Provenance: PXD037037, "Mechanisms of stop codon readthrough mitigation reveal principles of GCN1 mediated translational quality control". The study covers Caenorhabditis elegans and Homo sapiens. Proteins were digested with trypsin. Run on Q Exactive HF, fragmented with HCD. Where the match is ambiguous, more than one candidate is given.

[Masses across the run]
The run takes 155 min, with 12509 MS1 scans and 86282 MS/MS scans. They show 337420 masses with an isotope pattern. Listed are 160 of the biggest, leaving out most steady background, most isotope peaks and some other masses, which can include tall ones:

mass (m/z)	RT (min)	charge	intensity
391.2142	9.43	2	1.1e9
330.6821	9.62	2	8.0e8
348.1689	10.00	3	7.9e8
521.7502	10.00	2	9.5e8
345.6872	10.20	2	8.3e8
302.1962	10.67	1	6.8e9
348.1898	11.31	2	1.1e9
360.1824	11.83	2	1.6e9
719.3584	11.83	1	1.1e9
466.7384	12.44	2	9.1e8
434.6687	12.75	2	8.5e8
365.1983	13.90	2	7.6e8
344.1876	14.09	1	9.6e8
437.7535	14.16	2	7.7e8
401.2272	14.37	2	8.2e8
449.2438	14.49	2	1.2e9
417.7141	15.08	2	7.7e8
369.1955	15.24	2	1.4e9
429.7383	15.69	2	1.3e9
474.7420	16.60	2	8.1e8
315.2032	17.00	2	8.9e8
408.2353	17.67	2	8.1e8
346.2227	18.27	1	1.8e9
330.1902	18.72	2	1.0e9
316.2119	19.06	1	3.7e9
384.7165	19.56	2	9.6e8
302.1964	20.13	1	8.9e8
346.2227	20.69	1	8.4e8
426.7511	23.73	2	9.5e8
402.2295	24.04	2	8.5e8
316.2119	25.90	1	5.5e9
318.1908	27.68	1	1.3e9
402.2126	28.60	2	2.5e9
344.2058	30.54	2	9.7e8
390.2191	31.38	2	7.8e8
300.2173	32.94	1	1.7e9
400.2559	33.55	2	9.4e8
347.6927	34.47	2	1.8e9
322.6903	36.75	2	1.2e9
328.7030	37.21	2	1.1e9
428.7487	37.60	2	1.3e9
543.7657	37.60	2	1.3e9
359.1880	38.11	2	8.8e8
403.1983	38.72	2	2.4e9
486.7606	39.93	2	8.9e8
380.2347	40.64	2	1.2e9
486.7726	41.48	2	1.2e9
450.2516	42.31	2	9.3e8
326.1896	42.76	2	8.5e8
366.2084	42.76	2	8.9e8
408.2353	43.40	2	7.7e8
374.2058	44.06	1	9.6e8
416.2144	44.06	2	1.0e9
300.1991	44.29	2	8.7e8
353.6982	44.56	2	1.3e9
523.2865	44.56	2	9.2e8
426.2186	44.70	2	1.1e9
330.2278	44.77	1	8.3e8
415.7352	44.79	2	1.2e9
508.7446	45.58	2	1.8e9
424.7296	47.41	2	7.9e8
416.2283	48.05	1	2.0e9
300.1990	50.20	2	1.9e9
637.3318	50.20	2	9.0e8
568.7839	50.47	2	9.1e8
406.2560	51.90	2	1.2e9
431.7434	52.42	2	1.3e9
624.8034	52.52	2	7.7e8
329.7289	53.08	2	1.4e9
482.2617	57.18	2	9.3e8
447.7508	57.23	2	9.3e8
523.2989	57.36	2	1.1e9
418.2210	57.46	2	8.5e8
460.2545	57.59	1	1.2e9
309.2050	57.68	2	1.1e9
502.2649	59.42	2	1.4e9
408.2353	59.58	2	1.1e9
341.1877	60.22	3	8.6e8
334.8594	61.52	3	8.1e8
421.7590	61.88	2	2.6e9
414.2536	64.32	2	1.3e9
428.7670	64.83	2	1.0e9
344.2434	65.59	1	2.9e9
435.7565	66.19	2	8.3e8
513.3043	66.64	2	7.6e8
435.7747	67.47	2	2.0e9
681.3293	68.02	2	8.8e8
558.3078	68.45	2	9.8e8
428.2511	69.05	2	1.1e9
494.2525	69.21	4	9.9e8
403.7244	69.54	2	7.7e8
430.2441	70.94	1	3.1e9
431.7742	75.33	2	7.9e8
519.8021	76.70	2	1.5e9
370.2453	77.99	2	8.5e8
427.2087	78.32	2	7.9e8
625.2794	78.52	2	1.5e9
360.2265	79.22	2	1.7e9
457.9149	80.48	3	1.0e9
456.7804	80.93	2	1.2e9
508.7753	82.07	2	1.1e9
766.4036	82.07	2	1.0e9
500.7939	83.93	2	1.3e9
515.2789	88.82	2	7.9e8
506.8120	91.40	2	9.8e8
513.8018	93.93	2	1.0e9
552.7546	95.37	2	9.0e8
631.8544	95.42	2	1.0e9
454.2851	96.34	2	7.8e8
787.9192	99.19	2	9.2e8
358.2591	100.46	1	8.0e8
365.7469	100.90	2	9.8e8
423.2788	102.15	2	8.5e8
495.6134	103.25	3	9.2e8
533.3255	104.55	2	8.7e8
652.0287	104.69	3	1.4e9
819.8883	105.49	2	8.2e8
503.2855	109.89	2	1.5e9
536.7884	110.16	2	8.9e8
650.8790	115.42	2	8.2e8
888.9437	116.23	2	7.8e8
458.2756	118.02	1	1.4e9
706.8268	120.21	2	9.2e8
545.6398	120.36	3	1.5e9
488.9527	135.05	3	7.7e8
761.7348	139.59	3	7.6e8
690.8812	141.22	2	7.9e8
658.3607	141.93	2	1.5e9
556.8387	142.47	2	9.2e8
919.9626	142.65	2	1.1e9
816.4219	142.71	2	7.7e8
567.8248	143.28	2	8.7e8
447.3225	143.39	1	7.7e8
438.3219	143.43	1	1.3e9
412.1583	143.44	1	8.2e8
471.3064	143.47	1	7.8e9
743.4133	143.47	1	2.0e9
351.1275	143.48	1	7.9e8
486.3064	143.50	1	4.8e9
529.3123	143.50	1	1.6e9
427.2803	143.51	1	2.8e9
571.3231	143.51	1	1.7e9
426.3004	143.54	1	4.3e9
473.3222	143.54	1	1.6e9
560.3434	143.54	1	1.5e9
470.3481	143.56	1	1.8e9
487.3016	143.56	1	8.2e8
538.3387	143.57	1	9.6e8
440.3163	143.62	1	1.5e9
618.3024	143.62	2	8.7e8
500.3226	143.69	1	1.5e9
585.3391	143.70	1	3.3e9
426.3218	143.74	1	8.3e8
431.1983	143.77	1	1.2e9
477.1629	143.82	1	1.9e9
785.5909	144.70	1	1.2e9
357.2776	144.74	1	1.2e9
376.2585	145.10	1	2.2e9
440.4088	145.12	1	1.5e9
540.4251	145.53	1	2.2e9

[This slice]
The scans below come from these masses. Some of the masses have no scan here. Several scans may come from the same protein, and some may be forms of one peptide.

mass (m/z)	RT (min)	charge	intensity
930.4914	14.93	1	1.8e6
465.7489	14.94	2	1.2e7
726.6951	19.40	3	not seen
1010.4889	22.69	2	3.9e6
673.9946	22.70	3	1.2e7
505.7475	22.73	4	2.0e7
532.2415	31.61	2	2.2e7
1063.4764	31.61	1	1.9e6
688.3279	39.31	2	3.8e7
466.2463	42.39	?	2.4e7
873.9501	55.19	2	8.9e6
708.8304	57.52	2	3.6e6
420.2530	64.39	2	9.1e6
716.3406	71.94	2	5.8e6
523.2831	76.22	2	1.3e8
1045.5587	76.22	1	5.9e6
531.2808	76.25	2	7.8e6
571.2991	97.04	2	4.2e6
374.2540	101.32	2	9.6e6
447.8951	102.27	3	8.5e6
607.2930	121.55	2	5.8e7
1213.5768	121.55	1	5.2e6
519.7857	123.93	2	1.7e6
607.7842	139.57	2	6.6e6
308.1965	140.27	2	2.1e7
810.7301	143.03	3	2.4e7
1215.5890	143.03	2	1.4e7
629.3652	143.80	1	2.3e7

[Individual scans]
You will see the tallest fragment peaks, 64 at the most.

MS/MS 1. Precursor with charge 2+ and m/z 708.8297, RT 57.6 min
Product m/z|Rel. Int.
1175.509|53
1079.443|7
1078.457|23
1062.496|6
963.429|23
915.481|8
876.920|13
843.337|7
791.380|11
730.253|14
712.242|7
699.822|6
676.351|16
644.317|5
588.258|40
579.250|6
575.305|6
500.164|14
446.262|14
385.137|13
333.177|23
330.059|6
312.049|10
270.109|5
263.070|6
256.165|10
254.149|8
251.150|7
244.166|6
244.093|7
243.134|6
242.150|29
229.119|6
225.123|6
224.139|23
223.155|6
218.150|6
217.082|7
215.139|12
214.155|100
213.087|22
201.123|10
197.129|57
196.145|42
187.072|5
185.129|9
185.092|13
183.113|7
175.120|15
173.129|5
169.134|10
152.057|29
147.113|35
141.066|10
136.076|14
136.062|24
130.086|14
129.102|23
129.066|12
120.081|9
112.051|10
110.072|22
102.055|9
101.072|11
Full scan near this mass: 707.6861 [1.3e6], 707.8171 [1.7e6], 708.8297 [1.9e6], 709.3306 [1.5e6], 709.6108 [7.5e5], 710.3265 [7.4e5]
Possible peptides:
- QLPDGDDTEIGEK (0.99)
Source protein: ABC transmembrane type-1 domain-containing protein (mrp-3, Q19048)
Peak assignments:
a1 101.072
immonium E 102.055
y1-H2O 129.102
y1-NH3 130.086
y1 147.113
internal PD-CO 185.092
internal GE 187.072
internal PD 213.087
a2 214.155
internal EI-CO 215.139
internal DT 217.082
b2-H2O 224.139
b2-NH3 225.123
b2 242.150
internal EI 243.134
internal PDG 270.109
y3 333.177
internal PDGD 385.137
y4 446.262
internal PDGDD 500.164
y5 575.305
y11-H2O(2+) 579.250
y11(2+) 588.258
y6 676.351
parent-H2O(2+) 699.822
y7 791.380
y9 963.429
y10 1078.457
y11 1175.509

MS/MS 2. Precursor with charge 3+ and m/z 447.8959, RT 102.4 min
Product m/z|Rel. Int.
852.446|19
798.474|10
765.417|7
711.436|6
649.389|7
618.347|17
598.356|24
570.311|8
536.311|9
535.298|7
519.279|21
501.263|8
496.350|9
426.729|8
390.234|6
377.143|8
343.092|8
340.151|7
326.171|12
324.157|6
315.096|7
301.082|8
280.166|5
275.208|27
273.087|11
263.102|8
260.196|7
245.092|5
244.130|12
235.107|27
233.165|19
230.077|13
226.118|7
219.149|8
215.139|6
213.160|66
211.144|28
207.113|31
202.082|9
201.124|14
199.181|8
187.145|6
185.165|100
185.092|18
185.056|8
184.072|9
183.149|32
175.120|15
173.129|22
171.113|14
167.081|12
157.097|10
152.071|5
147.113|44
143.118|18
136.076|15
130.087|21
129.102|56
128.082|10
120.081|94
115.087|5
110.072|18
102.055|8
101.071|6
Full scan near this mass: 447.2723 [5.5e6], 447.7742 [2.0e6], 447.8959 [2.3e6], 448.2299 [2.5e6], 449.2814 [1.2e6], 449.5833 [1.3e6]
Possible peptides:
- NDFISFVEDKK (0.99)
Source protein: Thioredoxin-related transmembrane protein 1 (dpy-11, G5EC91)
Peak assignments:
immonium E 102.055
immonium F 120.081
y1-H2O 129.102
y1-NH3 130.087
y1 147.113
a2 202.082
b2 230.077
y2 275.208
b3 377.143
y3 390.234
y7(2+) 426.729
y4-H2O 501.263
y4 519.279
y5 618.347
y6 765.417
y7 852.446

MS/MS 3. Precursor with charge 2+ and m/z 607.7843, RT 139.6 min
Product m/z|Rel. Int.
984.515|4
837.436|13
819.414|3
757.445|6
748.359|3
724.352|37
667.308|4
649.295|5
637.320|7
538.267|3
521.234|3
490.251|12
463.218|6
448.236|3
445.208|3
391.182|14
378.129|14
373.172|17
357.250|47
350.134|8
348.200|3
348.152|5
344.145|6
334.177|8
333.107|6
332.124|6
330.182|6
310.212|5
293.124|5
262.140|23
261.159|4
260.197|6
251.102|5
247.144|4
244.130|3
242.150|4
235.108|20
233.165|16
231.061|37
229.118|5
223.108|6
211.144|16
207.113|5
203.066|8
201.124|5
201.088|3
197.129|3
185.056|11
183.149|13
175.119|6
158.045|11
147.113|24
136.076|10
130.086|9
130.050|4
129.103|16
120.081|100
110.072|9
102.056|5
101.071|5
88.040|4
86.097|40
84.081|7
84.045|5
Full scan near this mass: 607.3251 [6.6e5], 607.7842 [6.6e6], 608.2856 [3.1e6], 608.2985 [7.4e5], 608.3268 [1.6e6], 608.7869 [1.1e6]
Possible peptides:
- N(deam)DFISFVEDK (0.98)
Source protein: Thioredoxin-related transmembrane protein 1 (dpy-11, G5EC91)
Peak assignments:
immonium E-H2O 84.045
immonium K-NH3 84.081
immonium L/I 86.097
a1 88.040
immonium E 102.056
immonium F 120.081
y1-H2O 129.103
y1-NH3 130.086
y1 147.113
internal IS 201.124
a2 203.066
internal SF-CO 207.113
internal VE 229.118
b2 231.061
internal FI-CO 233.165
internal SF 235.108
y2-H2O 244.130
internal FV 247.144
internal FI 261.159
y2 262.140
internal SFV 334.177
internal VED 344.145
a3 350.134
y3-H2O 373.172
b3 378.129
y3 391.182
internal DFIS 463.218
y4 490.251
y5 637.320
y6 724.352
y7 837.436

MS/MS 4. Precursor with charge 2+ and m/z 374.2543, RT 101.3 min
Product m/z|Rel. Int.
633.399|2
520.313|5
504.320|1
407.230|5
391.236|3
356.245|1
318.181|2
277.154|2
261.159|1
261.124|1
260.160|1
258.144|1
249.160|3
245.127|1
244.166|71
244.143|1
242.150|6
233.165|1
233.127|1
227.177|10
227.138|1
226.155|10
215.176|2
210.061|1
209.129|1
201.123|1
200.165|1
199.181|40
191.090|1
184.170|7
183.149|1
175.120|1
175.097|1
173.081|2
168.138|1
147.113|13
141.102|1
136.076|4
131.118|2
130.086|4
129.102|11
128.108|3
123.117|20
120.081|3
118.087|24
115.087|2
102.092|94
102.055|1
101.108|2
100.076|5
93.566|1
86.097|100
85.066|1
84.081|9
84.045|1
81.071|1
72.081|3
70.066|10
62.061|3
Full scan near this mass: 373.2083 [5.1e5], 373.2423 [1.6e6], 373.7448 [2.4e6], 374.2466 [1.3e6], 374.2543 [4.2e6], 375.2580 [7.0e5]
Possible peptides: no peptide assigned

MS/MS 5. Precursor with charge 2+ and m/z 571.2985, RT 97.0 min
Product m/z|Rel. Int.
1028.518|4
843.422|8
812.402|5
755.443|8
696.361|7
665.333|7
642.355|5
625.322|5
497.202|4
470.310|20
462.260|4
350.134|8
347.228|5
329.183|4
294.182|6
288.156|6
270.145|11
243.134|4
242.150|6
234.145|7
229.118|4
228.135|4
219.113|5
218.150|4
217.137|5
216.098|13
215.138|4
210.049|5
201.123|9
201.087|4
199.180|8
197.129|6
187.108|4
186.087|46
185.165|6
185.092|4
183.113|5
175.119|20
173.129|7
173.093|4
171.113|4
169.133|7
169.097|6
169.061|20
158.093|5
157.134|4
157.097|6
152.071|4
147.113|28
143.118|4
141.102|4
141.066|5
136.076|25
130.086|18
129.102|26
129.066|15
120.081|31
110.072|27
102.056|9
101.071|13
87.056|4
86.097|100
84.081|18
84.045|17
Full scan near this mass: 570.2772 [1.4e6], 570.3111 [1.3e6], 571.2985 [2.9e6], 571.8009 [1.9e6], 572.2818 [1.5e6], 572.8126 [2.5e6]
Possible peptides:
- GQIFAYDLSK (0.99)
Source protein: Arylesterase (poml-4, Q2V071)
Peak assignments:
immonium Q-NH3 84.045
immonium K-NH3 84.081
immonium L/I 86.097
immonium Q 101.071
immonium F 120.081
y1-H2O 129.102
y1-NH3 130.086
immonium Y 136.076
y1 147.113
a2 158.093
b2-NH3 169.061
internal LS-CO 173.129
internal LS-H2O 183.113
b2 186.087
internal LS 201.123
internal FA 219.113
internal DL 229.118
y2 234.145
internal QI 242.150
y3 347.228
internal AYD 350.134
y4 462.260
internal FAYD 497.202
y5 625.322
y6 696.361
y7 843.422

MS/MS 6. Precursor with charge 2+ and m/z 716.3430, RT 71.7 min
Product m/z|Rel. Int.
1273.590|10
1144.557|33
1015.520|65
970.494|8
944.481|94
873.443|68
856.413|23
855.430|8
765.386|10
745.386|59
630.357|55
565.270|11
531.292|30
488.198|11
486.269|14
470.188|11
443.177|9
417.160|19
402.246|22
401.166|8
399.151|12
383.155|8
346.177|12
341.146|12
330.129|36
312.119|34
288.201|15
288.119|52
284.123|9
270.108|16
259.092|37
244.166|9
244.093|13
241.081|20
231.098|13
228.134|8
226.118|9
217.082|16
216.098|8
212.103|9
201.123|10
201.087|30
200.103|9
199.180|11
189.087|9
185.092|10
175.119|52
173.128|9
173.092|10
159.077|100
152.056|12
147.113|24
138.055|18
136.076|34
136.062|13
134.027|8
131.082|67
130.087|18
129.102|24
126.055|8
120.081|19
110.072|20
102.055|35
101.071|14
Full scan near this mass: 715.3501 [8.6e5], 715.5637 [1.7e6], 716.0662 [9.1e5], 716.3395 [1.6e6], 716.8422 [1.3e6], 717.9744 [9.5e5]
Possible peptides:
- SAEEAAQDVENLR (0.99)
Source protein: Nuclear anchorage protein 1 (anc-1, Q9N4M4)
Peak assignments:
immonium Q 101.071
immonium E 102.055
a2 131.082
b2 159.077
internal AE-CO 173.092
y1 175.119
internal AQ 200.103
internal AE 201.087
internal QD-CO 216.098
internal NL 228.134
internal EE-CO 231.098
internal EE-H2O 241.081
internal QD 244.093
internal EE 259.092
b3-H2O 270.108
b3 288.119
y2 288.201
internal AEE-H2O 312.119
internal AEE 330.129
b4-H2O 399.151
internal AEEA 401.166
y3 402.246
b4 417.160
b5-H2O 470.188
b5 488.198
y4 531.292
y5 630.357
y6 745.386
y7-H2O 855.430
y7-NH3 856.413
y7 873.443
y8 944.481
y9 1015.520
y10 1144.557
y11 1273.590

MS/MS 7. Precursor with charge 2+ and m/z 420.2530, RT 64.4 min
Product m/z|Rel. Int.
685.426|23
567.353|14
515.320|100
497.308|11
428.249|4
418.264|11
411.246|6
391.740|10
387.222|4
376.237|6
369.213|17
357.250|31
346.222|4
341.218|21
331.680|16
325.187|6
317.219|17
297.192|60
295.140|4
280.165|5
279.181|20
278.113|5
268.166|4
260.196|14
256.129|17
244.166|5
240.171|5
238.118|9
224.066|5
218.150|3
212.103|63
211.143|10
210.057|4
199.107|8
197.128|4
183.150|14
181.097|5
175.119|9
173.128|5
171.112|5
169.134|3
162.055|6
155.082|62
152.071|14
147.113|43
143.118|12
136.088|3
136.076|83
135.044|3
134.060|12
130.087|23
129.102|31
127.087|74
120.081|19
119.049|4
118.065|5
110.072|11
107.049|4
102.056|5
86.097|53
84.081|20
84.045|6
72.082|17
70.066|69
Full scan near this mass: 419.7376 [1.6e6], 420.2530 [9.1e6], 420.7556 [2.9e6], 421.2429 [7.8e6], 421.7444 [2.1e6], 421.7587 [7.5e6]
Possible peptides:
- GPGIPTGLK (0.99)
Source protein: Transcription factor unc-37 (unc-37, O02482)
Peak assignments:
immonium P 70.066
immonium K-NH3 84.081
immonium L/I 86.097
a2 127.087
y1-H2O 129.102
y1-NH3 130.087
internal GI-CO 143.118
y1 147.113
b2 155.082
internal GI 171.112
internal PT-H2O 181.097
internal IP-CO 183.150
internal PT 199.107
internal IP 211.143
b3 212.103
internal PTG-H2O 238.118
internal PTG 256.129
y2 260.196
internal PGI 268.166
a4 297.192
y3 317.219
b4 325.187
internal GIPT 369.213
y8(2+) 391.740
parent-H2O(2+) 411.246
y4 418.264
y5-H2O 497.308
y5 515.320
y7 685.426

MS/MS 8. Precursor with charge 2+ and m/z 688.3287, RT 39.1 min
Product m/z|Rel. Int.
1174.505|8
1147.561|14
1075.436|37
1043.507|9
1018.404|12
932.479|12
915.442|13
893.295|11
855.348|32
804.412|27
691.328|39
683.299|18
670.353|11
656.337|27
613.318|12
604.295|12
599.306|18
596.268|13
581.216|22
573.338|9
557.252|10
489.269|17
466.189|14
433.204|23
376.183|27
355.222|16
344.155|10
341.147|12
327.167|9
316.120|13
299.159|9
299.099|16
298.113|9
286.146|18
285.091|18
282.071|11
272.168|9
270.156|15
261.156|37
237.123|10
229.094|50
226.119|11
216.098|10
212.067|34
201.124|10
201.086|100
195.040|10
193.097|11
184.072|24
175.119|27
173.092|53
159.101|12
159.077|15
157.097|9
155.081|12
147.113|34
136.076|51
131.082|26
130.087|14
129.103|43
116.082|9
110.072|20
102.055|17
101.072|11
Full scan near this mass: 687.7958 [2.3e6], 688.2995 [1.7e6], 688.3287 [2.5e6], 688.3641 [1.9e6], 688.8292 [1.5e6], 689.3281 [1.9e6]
Possible peptides:
- NNSQQLSDLDNK (0.99)
Source protein: Nuclear anchorage protein 1 (anc-1, Q9N4M4)
Peak assignments:
immonium Q 101.072
y1-H2O 129.103
y1-NH3 130.087
y1 147.113
b2-NH3 212.067
b2 229.094
y2 261.156
b3-H2O 298.113
b3-NH3 299.099
internal SQQ 344.155
y3 376.183
y4 489.269
y5 604.295
y6 691.328
y7 804.412
y8-NH3 915.442
y9-NH3 1043.507
y10 1147.561

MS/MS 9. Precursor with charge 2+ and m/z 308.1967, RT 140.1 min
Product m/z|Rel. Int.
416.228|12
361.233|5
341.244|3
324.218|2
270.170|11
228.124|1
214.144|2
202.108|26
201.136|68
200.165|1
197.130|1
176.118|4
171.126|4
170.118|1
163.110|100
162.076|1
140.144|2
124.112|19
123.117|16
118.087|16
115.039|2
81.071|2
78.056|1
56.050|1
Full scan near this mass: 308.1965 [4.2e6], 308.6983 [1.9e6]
Possible peptides: no reliable match

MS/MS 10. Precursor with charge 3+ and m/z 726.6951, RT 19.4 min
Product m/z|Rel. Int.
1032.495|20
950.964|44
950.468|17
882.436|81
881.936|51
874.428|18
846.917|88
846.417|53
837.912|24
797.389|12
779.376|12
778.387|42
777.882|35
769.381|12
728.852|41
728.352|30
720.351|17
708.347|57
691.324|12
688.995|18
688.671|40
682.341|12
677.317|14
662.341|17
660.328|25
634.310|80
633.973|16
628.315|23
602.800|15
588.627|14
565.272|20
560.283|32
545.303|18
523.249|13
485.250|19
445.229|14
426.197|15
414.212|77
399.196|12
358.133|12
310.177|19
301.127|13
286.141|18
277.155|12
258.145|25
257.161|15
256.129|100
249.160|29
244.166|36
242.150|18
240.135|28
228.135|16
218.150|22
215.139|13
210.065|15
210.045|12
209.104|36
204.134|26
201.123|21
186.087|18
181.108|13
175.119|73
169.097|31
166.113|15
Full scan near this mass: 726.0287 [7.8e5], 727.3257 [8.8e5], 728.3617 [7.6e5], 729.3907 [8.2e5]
Possible peptides:
- IYHAHVNHTAASPSTEERR via the M+2 peak (0.99)
Source protein: Isoform b of Glycogenin-1 (gyg-1, H2KYQ5-2)
Peak assignments:
y2(2+) 166.113
y1 175.119
a2 249.160
internal ASP 256.129
b2 277.155
internal PST 286.141
b3 414.212
internal HAHV 445.229
b4 485.250
y11(2+) 602.800
y17(3+) 633.973
y17(3+) iso1 634.310
parent-NH3(3+) 720.351
y13(2+) 728.352
y13(2+) iso1 728.852
y14-NH3(2+) 769.381
y14(2+) 777.882
y14(2+) iso1 778.387
y15-NH3(2+) 837.912
y15(2+) 846.417
y15(2+) iso1 846.917
y7 874.428
y16(2+) 881.936
y16(2+) iso1 882.436
y17(2+) 950.468
y17(2+) iso1 950.964
y9 1032.495

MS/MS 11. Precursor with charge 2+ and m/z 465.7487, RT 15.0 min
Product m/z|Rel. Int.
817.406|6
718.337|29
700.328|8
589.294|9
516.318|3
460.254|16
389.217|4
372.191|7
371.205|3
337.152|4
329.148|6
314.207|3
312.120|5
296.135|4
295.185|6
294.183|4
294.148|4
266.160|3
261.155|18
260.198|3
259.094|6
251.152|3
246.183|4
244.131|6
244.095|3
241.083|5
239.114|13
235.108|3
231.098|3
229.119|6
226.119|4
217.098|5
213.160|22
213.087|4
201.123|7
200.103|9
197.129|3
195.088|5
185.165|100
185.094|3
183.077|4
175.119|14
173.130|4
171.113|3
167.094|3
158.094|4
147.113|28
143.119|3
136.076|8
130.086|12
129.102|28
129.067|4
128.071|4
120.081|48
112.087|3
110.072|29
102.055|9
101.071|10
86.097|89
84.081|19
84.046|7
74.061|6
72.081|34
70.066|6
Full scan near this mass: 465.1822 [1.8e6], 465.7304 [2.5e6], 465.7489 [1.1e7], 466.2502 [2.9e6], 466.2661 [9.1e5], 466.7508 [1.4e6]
Possible peptides:
- LVEEAQNK (0.99)
Source protein: Ubiquitin-like modifier-activating enzyme 5 (uba-5, P91430)
Peak assignments:
immonium V 72.081
immonium E-H2O 84.046
immonium K-NH3 84.081
immonium L/I 86.097
immonium Q 101.071
immonium E 102.055
y1-H2O 129.102
y1-NH3 130.086
y1 147.113
a2 185.165
internal AQ 200.103
internal VE-CO 201.123
b2 213.160
internal VE 229.119
internal EE-CO 231.098
internal EE-H2O 241.083
y2-NH3 244.131
internal EE 259.094
y2 261.155
a3 314.207
internal EAQ 329.148
y3-H2O 371.205
y3-NH3 372.191
y3 389.217
y4 460.254
y5 589.294
y6-H2O 700.328
y6 718.337
y7 817.406

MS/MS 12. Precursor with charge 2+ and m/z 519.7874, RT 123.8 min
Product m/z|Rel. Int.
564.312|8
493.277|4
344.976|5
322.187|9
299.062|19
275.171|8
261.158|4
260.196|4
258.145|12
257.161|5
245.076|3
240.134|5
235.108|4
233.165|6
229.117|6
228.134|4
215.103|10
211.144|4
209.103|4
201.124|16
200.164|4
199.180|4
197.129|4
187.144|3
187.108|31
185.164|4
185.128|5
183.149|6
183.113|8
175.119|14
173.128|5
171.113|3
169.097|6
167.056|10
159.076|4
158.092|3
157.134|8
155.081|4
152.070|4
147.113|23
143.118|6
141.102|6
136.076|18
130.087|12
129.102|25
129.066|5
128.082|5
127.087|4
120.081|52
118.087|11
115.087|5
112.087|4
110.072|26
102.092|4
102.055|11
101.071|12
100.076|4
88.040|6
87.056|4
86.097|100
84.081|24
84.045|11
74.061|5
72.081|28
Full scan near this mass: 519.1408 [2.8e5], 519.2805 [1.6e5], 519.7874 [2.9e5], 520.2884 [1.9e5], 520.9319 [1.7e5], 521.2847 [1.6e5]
Possible peptides:
- DVFLAAFQK (0.99)
Source protein: EGF-like domain-containing protein (CELE_R09H10.5, Q21884)
Peak assignments:
immonium V 72.081
immonium Q-NH3 84.045
immonium K-NH3 84.081
immonium L/I 86.097
a1 88.040
immonium Q 101.071
immonium F 120.081
y1-H2O 129.102
y1-NH3 130.087
y1 147.113
internal LA-CO 157.134
internal LA 185.128
a2 187.108
b2 215.103
internal FL-CO 233.165
y2-H2O 257.161
y2-NH3 258.145
internal FL 261.158
y2 275.171
y4 493.277
y5 564.312

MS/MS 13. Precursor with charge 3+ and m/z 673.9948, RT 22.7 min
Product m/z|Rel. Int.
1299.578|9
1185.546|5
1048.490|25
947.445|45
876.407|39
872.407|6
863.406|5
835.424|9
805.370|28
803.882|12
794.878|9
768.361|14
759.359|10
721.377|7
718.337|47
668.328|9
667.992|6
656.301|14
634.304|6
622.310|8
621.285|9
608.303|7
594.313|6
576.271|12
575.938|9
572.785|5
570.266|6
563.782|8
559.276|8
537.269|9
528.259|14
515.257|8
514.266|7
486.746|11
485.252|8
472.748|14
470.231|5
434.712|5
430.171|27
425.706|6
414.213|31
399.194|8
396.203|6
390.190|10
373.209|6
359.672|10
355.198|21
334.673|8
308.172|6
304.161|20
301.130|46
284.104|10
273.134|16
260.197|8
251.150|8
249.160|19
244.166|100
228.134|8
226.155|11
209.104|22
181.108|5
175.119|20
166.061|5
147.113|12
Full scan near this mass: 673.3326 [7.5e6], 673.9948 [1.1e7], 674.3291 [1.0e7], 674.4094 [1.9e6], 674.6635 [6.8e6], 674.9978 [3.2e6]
Possible peptides:
- IYHAHVNHTAASPSTEER (0.99)
Source protein: Isoform b of Glycogenin-1 (gyg-1, H2KYQ5-2)
Peak assignments:
y1 175.119
internal HA-CO 181.108
internal HA 209.104
a2 249.160
internal YH-CO 273.134
internal YH 301.130
y2 304.161
internal AHV 308.172
y6(2+) 359.672
b3-H2O 396.203
b3 414.213
b4 485.252
b8(2+) 486.746
b9-H2O(2+) 528.259
b9(2+) 537.269
b10-H2O(2+) 563.782
b10(2+) 572.785
a5 594.313
b11(2+) 608.303
y5 621.285
b5 622.310
parent-H2O(3+) 667.992
parent-H2O(3+) iso1 668.328
y6 718.337
b6 721.377
y14-H2O(2+) 759.359
y14(2+) 768.361
y15-H2O(2+) 794.878
y15(2+) 803.882
y7 805.370
b7 835.424
y16-H2O(2+) 863.406
y16(2+) 872.407
y8 876.407
y9 947.445
y10 1048.490
y11 1185.546
y12 1299.578

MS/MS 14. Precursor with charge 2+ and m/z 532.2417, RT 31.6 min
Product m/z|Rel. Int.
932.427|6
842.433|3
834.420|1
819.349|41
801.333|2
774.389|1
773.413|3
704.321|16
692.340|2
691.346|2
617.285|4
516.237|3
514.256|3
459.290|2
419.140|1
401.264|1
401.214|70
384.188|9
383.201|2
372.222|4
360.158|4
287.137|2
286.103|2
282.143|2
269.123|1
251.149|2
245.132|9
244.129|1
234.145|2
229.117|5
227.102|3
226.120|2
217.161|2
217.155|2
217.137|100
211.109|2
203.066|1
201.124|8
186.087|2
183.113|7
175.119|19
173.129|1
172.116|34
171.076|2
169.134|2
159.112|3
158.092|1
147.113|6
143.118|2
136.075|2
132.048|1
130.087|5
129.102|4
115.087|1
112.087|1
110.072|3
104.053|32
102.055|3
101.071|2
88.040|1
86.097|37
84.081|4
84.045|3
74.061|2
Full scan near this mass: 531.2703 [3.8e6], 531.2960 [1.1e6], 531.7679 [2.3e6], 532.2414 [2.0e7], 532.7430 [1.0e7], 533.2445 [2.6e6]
Possible peptides:
- MIDSTDPER (0.99)
Source protein: Nuclear anchorage protein 1 (anc-1, Q9N4M4)
Peak assignments:
immonium T 74.061
immonium E-H2O 84.045
immonium L/I 86.097
immonium D 88.040
immonium E 102.055
immonium M 104.053
immonium R-NH3 112.087
y1-NH3 158.092
y1 175.119
internal ID-CO 201.124
internal DS 203.066
a2 217.137
internal PE 227.102
internal ID 229.117
b2 245.132
y2-NH3 287.137
b3 360.158
y3-H2O 383.201
y3-NH3 384.188
y3 401.214
internal DSTD 419.140
y4 516.237
y5 617.285
y6 704.321
y7-H2O 801.333
y7 819.349
y8 932.427

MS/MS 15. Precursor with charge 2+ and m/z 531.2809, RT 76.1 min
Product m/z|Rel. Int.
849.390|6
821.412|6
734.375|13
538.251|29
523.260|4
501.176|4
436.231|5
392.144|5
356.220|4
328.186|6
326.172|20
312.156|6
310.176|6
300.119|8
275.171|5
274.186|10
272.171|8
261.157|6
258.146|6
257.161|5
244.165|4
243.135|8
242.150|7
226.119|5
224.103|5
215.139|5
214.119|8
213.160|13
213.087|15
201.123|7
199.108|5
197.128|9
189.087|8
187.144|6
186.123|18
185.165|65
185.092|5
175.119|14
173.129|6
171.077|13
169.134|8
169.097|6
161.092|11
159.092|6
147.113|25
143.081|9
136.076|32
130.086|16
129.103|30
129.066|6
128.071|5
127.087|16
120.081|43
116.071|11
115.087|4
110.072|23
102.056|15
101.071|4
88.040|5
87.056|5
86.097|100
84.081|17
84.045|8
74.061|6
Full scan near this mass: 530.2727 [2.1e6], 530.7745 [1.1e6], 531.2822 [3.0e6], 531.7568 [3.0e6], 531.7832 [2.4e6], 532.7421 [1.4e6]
Possible peptides:
- VIDPVP(ox)DYK (0.65)
- another sequence or form (0.35)
Source protein: Thioredoxin-related transmembrane protein 1 (dpy-11, G5EC91), if the peptide is right
Peak assignments:
immonium K-NH3 84.081
immonium L/I 86.097
immonium D 88.040
y1-H2O 129.103
y1-NH3 130.086
immonium Y 136.076
y1 147.113
a2 185.165
b2 213.160
y2 310.176
internal DPV 312.156
internal IDP 326.172
b3 328.186
internal P(ox)DY 392.144
y4 538.251
y6 734.375

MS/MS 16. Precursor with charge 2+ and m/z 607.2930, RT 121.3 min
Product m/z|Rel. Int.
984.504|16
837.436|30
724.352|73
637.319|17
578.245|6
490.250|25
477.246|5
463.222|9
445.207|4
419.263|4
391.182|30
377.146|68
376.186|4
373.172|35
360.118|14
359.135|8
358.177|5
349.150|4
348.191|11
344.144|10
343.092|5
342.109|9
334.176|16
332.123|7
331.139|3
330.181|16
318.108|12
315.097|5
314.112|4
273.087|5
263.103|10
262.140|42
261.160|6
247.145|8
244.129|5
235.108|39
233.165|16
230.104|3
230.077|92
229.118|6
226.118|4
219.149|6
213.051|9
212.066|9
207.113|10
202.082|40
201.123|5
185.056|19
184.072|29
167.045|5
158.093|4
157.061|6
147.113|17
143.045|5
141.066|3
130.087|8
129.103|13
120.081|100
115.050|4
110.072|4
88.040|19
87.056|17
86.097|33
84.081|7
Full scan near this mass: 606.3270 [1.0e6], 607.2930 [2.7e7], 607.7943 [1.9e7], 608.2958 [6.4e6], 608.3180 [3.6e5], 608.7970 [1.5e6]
Relative to scan 3, this peptide measures about 0.98 Da lighter. The peaks in common include that scan's y1, y2, y3, y4, y5, y6 and y7. Moved by the same mass: scan 3's b2 to 230.077, b3 to 377.146.
Possible peptides:
- NDFISFVEDK (0.99)
Source protein: Thioredoxin-related transmembrane protein 1 (dpy-11, G5EC91)
Peak assignments:
immonium K-NH3 84.081
immonium L/I 86.097
a1 87.056
immonium D 88.040
immonium F 120.081
y1-H2O 129.103
y1-NH3 130.087
y1 147.113
internal IS 201.123
a2 202.082
internal SF-CO 207.113
b2-H2O 212.066
b2-NH3 213.051
internal FV-CO 219.149
internal VE 229.118
b2 230.077
internal FI-CO 233.165
internal SF 235.108
y2-H2O 244.129
internal FV 247.145
internal FI 261.160
y2 262.140
internal DF 263.103
internal FIS-H2O 330.181
internal SFV 334.176
internal VED 344.144
internal FIS 348.191
a3 349.150
b3-H2O 359.135
b3-NH3 360.118
y3-H2O 373.172
internal DFI 376.186
b3 377.146
y3 391.182
internal DFIS 463.222
y4 490.250
y5 637.319
y6 724.352
y7 837.436
y8 984.504

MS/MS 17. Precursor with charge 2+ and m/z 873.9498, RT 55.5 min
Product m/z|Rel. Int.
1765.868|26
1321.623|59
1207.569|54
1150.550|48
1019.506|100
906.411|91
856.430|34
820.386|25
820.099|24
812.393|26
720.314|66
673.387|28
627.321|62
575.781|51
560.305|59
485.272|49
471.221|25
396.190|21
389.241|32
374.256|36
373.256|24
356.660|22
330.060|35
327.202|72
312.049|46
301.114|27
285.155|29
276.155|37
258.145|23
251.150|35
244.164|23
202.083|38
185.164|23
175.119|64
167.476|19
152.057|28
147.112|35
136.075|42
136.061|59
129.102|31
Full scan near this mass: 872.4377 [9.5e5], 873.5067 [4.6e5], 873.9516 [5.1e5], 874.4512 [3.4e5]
Possible peptides: no confident match

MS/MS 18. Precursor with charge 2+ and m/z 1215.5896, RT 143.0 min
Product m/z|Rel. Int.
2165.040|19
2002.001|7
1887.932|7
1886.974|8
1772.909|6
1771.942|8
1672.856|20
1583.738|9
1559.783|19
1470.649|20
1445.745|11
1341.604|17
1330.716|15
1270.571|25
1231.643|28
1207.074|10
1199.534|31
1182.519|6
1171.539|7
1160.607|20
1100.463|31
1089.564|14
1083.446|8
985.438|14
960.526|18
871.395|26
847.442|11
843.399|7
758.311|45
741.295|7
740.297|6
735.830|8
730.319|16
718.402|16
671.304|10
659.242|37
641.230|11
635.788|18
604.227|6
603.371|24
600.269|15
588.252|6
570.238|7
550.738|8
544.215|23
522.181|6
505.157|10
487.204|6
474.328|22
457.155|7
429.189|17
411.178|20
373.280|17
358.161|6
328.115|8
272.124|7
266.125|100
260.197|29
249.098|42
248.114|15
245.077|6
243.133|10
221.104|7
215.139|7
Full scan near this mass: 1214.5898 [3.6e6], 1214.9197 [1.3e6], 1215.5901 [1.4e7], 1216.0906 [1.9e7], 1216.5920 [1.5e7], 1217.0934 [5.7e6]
Possible peptides:
- HQYDDVLNDVAAELEDETLLK (0.99)
Source protein: Nuclear anchorage protein 1 (anc-1, Q9N4M4)
Peak assignments:
internal TL 215.139
internal EL 243.133
internal ED 245.077
b2-H2O 248.114
b2-NH3 249.098
y2 260.197
b2 266.125
internal AAE 272.124
internal LED 358.161
y3 373.280
b3-H2O 411.178
b3 429.189
y4 474.328
internal ELED 487.204
internal QYDD 522.181
b4 544.215
b10(2+) 600.269
y5 603.371
b11(2+) 635.788
b5-H2O 641.230
b5 659.242
b12(2+) 671.304
y6 718.402
a6 730.319
b13(2+) 735.830
b6-H2O 740.297
b6 758.311
a7 843.399
y7 847.442
b7 871.395
y8 960.526
b8 985.438
b9-NH3 1083.446
y9 1089.564
b9 1100.463
y10 1160.607
a10 1171.539
b10-NH3 1182.519
b10 1199.534
parent-NH3(2+) 1207.074
y11 1231.643
b11 1270.571
y12 1330.716
b12 1341.604
y13 1445.745
b13 1470.649
y14 1559.783
b14 1583.738
y15 1672.856
y16 1771.942
y17 1886.974
y18 2002.001
y19 2165.040

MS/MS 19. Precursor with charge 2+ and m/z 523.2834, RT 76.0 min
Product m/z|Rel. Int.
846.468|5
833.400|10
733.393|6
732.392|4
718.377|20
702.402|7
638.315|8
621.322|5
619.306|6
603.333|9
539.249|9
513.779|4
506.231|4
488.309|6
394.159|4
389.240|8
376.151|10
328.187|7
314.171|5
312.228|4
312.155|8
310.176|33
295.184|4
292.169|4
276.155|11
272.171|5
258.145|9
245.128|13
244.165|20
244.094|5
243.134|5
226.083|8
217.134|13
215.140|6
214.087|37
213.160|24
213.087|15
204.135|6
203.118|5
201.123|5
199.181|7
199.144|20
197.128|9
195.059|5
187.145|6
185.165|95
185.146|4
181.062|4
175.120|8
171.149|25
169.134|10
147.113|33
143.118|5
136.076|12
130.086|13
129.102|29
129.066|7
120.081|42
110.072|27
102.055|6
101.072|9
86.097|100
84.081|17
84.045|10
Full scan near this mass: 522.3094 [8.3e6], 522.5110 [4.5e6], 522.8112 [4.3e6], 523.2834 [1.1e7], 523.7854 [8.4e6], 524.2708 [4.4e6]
Possible peptides:
- VIDPVPDYK (0.98)
Source protein: Thioredoxin-related transmembrane protein 1 (dpy-11, G5EC91)
Peak assignments:
immonium K-NH3 84.081
immonium L/I 86.097
y1-H2O 129.102
y1-NH3 130.086
immonium Y 136.076
y1 147.113
internal PV-CO 169.134
a2 185.165
internal PV 197.128
internal DP 213.087
b2 213.160
y2 310.176
internal DPV 312.155
b3 328.187
internal PDY 376.151
y5 621.322
y6 718.377
y7 833.400

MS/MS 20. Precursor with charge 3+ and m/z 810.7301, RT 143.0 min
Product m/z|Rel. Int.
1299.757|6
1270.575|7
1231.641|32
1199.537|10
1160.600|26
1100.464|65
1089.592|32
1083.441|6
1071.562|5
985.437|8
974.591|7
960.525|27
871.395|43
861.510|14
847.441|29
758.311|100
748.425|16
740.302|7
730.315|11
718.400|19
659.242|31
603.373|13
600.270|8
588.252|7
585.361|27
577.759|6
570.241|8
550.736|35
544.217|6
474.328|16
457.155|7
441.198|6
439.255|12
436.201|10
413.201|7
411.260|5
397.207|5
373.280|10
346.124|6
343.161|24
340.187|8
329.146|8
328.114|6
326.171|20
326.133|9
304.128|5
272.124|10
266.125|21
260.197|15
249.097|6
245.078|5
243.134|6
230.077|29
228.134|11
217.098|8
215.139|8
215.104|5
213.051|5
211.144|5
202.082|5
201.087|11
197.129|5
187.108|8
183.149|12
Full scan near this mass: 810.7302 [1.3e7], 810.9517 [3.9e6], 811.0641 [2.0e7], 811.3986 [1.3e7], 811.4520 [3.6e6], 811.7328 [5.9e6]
Same neutral mass as scan 18, at another charge and at about the same time. Recurring here: scan 18's y3, y4, y5, y6, y7, y8, y10 and y11.
Possible peptides:
- HQYDDVLNDVAAELEDETLLK (0.99)
Source protein: Nuclear anchorage protein 1 (anc-1, Q9N4M4)
Peak assignments:
internal DV-CO 187.108
internal TL-H2O 197.129
internal AE 201.087
internal ND-CO 202.082
internal DV 215.104
internal TL 215.139
internal LN 228.134
internal ND 230.077
internal EL 243.134
internal ED 245.078
b2-NH3 249.097
y2 260.197
b2 266.125
internal AAE 272.124
internal DET-H2O 328.114
internal NDV 329.146
internal LND 343.161
internal DET 346.124
y3 373.280
b7(2+) 436.201
y4 474.328
b4 544.217
b9(2+) 550.736
y5-H2O 585.361
b10(2+) 600.270
y5 603.373
b5 659.242
y6 718.400
a6 730.315
b6-H2O 740.302
b6 758.311
y7 847.441
b7 871.395
y8 960.525
b8 985.437
y9-H2O 1071.562
b9-NH3 1083.441
b9 1100.464
y10 1160.600
b10 1199.537
y11 1231.641
b11 1270.575
Likely interfering peptide: FSSPIDIIYPELVK/2 at m/z 810.95, with y6 748.425, y7 861.510, y8 974.591, y11 1299.757

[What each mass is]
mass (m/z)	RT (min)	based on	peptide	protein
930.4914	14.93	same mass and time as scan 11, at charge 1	LVEEAQNK	uba-5
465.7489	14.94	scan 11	LVEEAQNK	uba-5
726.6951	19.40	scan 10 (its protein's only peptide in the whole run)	IYHAHVNHTAASPSTEERR via the M+2 peak	gyg-1 (rests on one peptide)
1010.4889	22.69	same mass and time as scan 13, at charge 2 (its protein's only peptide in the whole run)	IYHAHVNHTAASPSTEER	gyg-1 (rests on one peptide)
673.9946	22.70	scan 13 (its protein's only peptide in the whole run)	IYHAHVNHTAASPSTEER	gyg-1 (rests on one peptide)
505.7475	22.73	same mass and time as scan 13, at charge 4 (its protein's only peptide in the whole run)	IYHAHVNHTAASPSTEER	gyg-1 (rests on one peptide)
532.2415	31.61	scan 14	MIDSTDPER	anc-1
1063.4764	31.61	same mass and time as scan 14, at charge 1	MIDSTDPER	anc-1
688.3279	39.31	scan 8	NNSQQLSDLDNK	anc-1
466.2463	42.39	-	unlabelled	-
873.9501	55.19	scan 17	unlabelled	-
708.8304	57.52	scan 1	QLPDGDDTEIGEK	mrp-3
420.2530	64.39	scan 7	GPGIPTGLK	unc-37
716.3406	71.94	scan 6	SAEEAAQDVENLR	anc-1
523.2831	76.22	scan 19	VIDPVPDYK	dpy-11
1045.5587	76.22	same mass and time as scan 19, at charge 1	VIDPVPDYK	dpy-11
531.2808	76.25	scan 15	VIDPVP(ox)DYK (uncertain)	dpy-11, if the peptide is right
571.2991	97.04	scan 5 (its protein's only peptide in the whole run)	GQIFAYDLSK	poml-4 (rests on one peptide)
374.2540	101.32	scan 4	unlabelled	-
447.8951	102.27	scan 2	NDFISFVEDKK	dpy-11
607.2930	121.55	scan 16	NDFISFVEDK	dpy-11
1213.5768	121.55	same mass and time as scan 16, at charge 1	NDFISFVEDK	dpy-11
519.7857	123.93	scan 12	DVFLAAFQK	EGF-like domain-containing protein (Q21884)
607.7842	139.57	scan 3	N(deam)DFISFVEDK	dpy-11
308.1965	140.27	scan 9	unlabelled	-
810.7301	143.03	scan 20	HQYDDVLNDVAAELEDETLLK	anc-1
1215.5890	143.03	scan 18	HQYDDVLNDVAAELEDETLLK	anc-1
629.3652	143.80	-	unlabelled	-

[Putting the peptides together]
- Scans 2, 3, 16 and 19: 3 peptides of Thioredoxin-related transmembrane protein 1 (dpy-11, G5EC91). These scans cover residues 116-126 and 129-137 of its 246 residues. Scan 15 may belong here too.
- Scans 6, 8, 14, 18 and 20: 4 peptides of Nuclear anchorage protein 1 (anc-1, Q9N4M4). These scans cover residues 3667-3691, 3724-3744 and 3760-3768 of its 8545 residues.
- Scans 10 and 13: 2 peptides of Isoform b of Glycogenin-1 (gyg-1, H2KYQ5-2). These scans cover residues 237-255 of its 284 residues.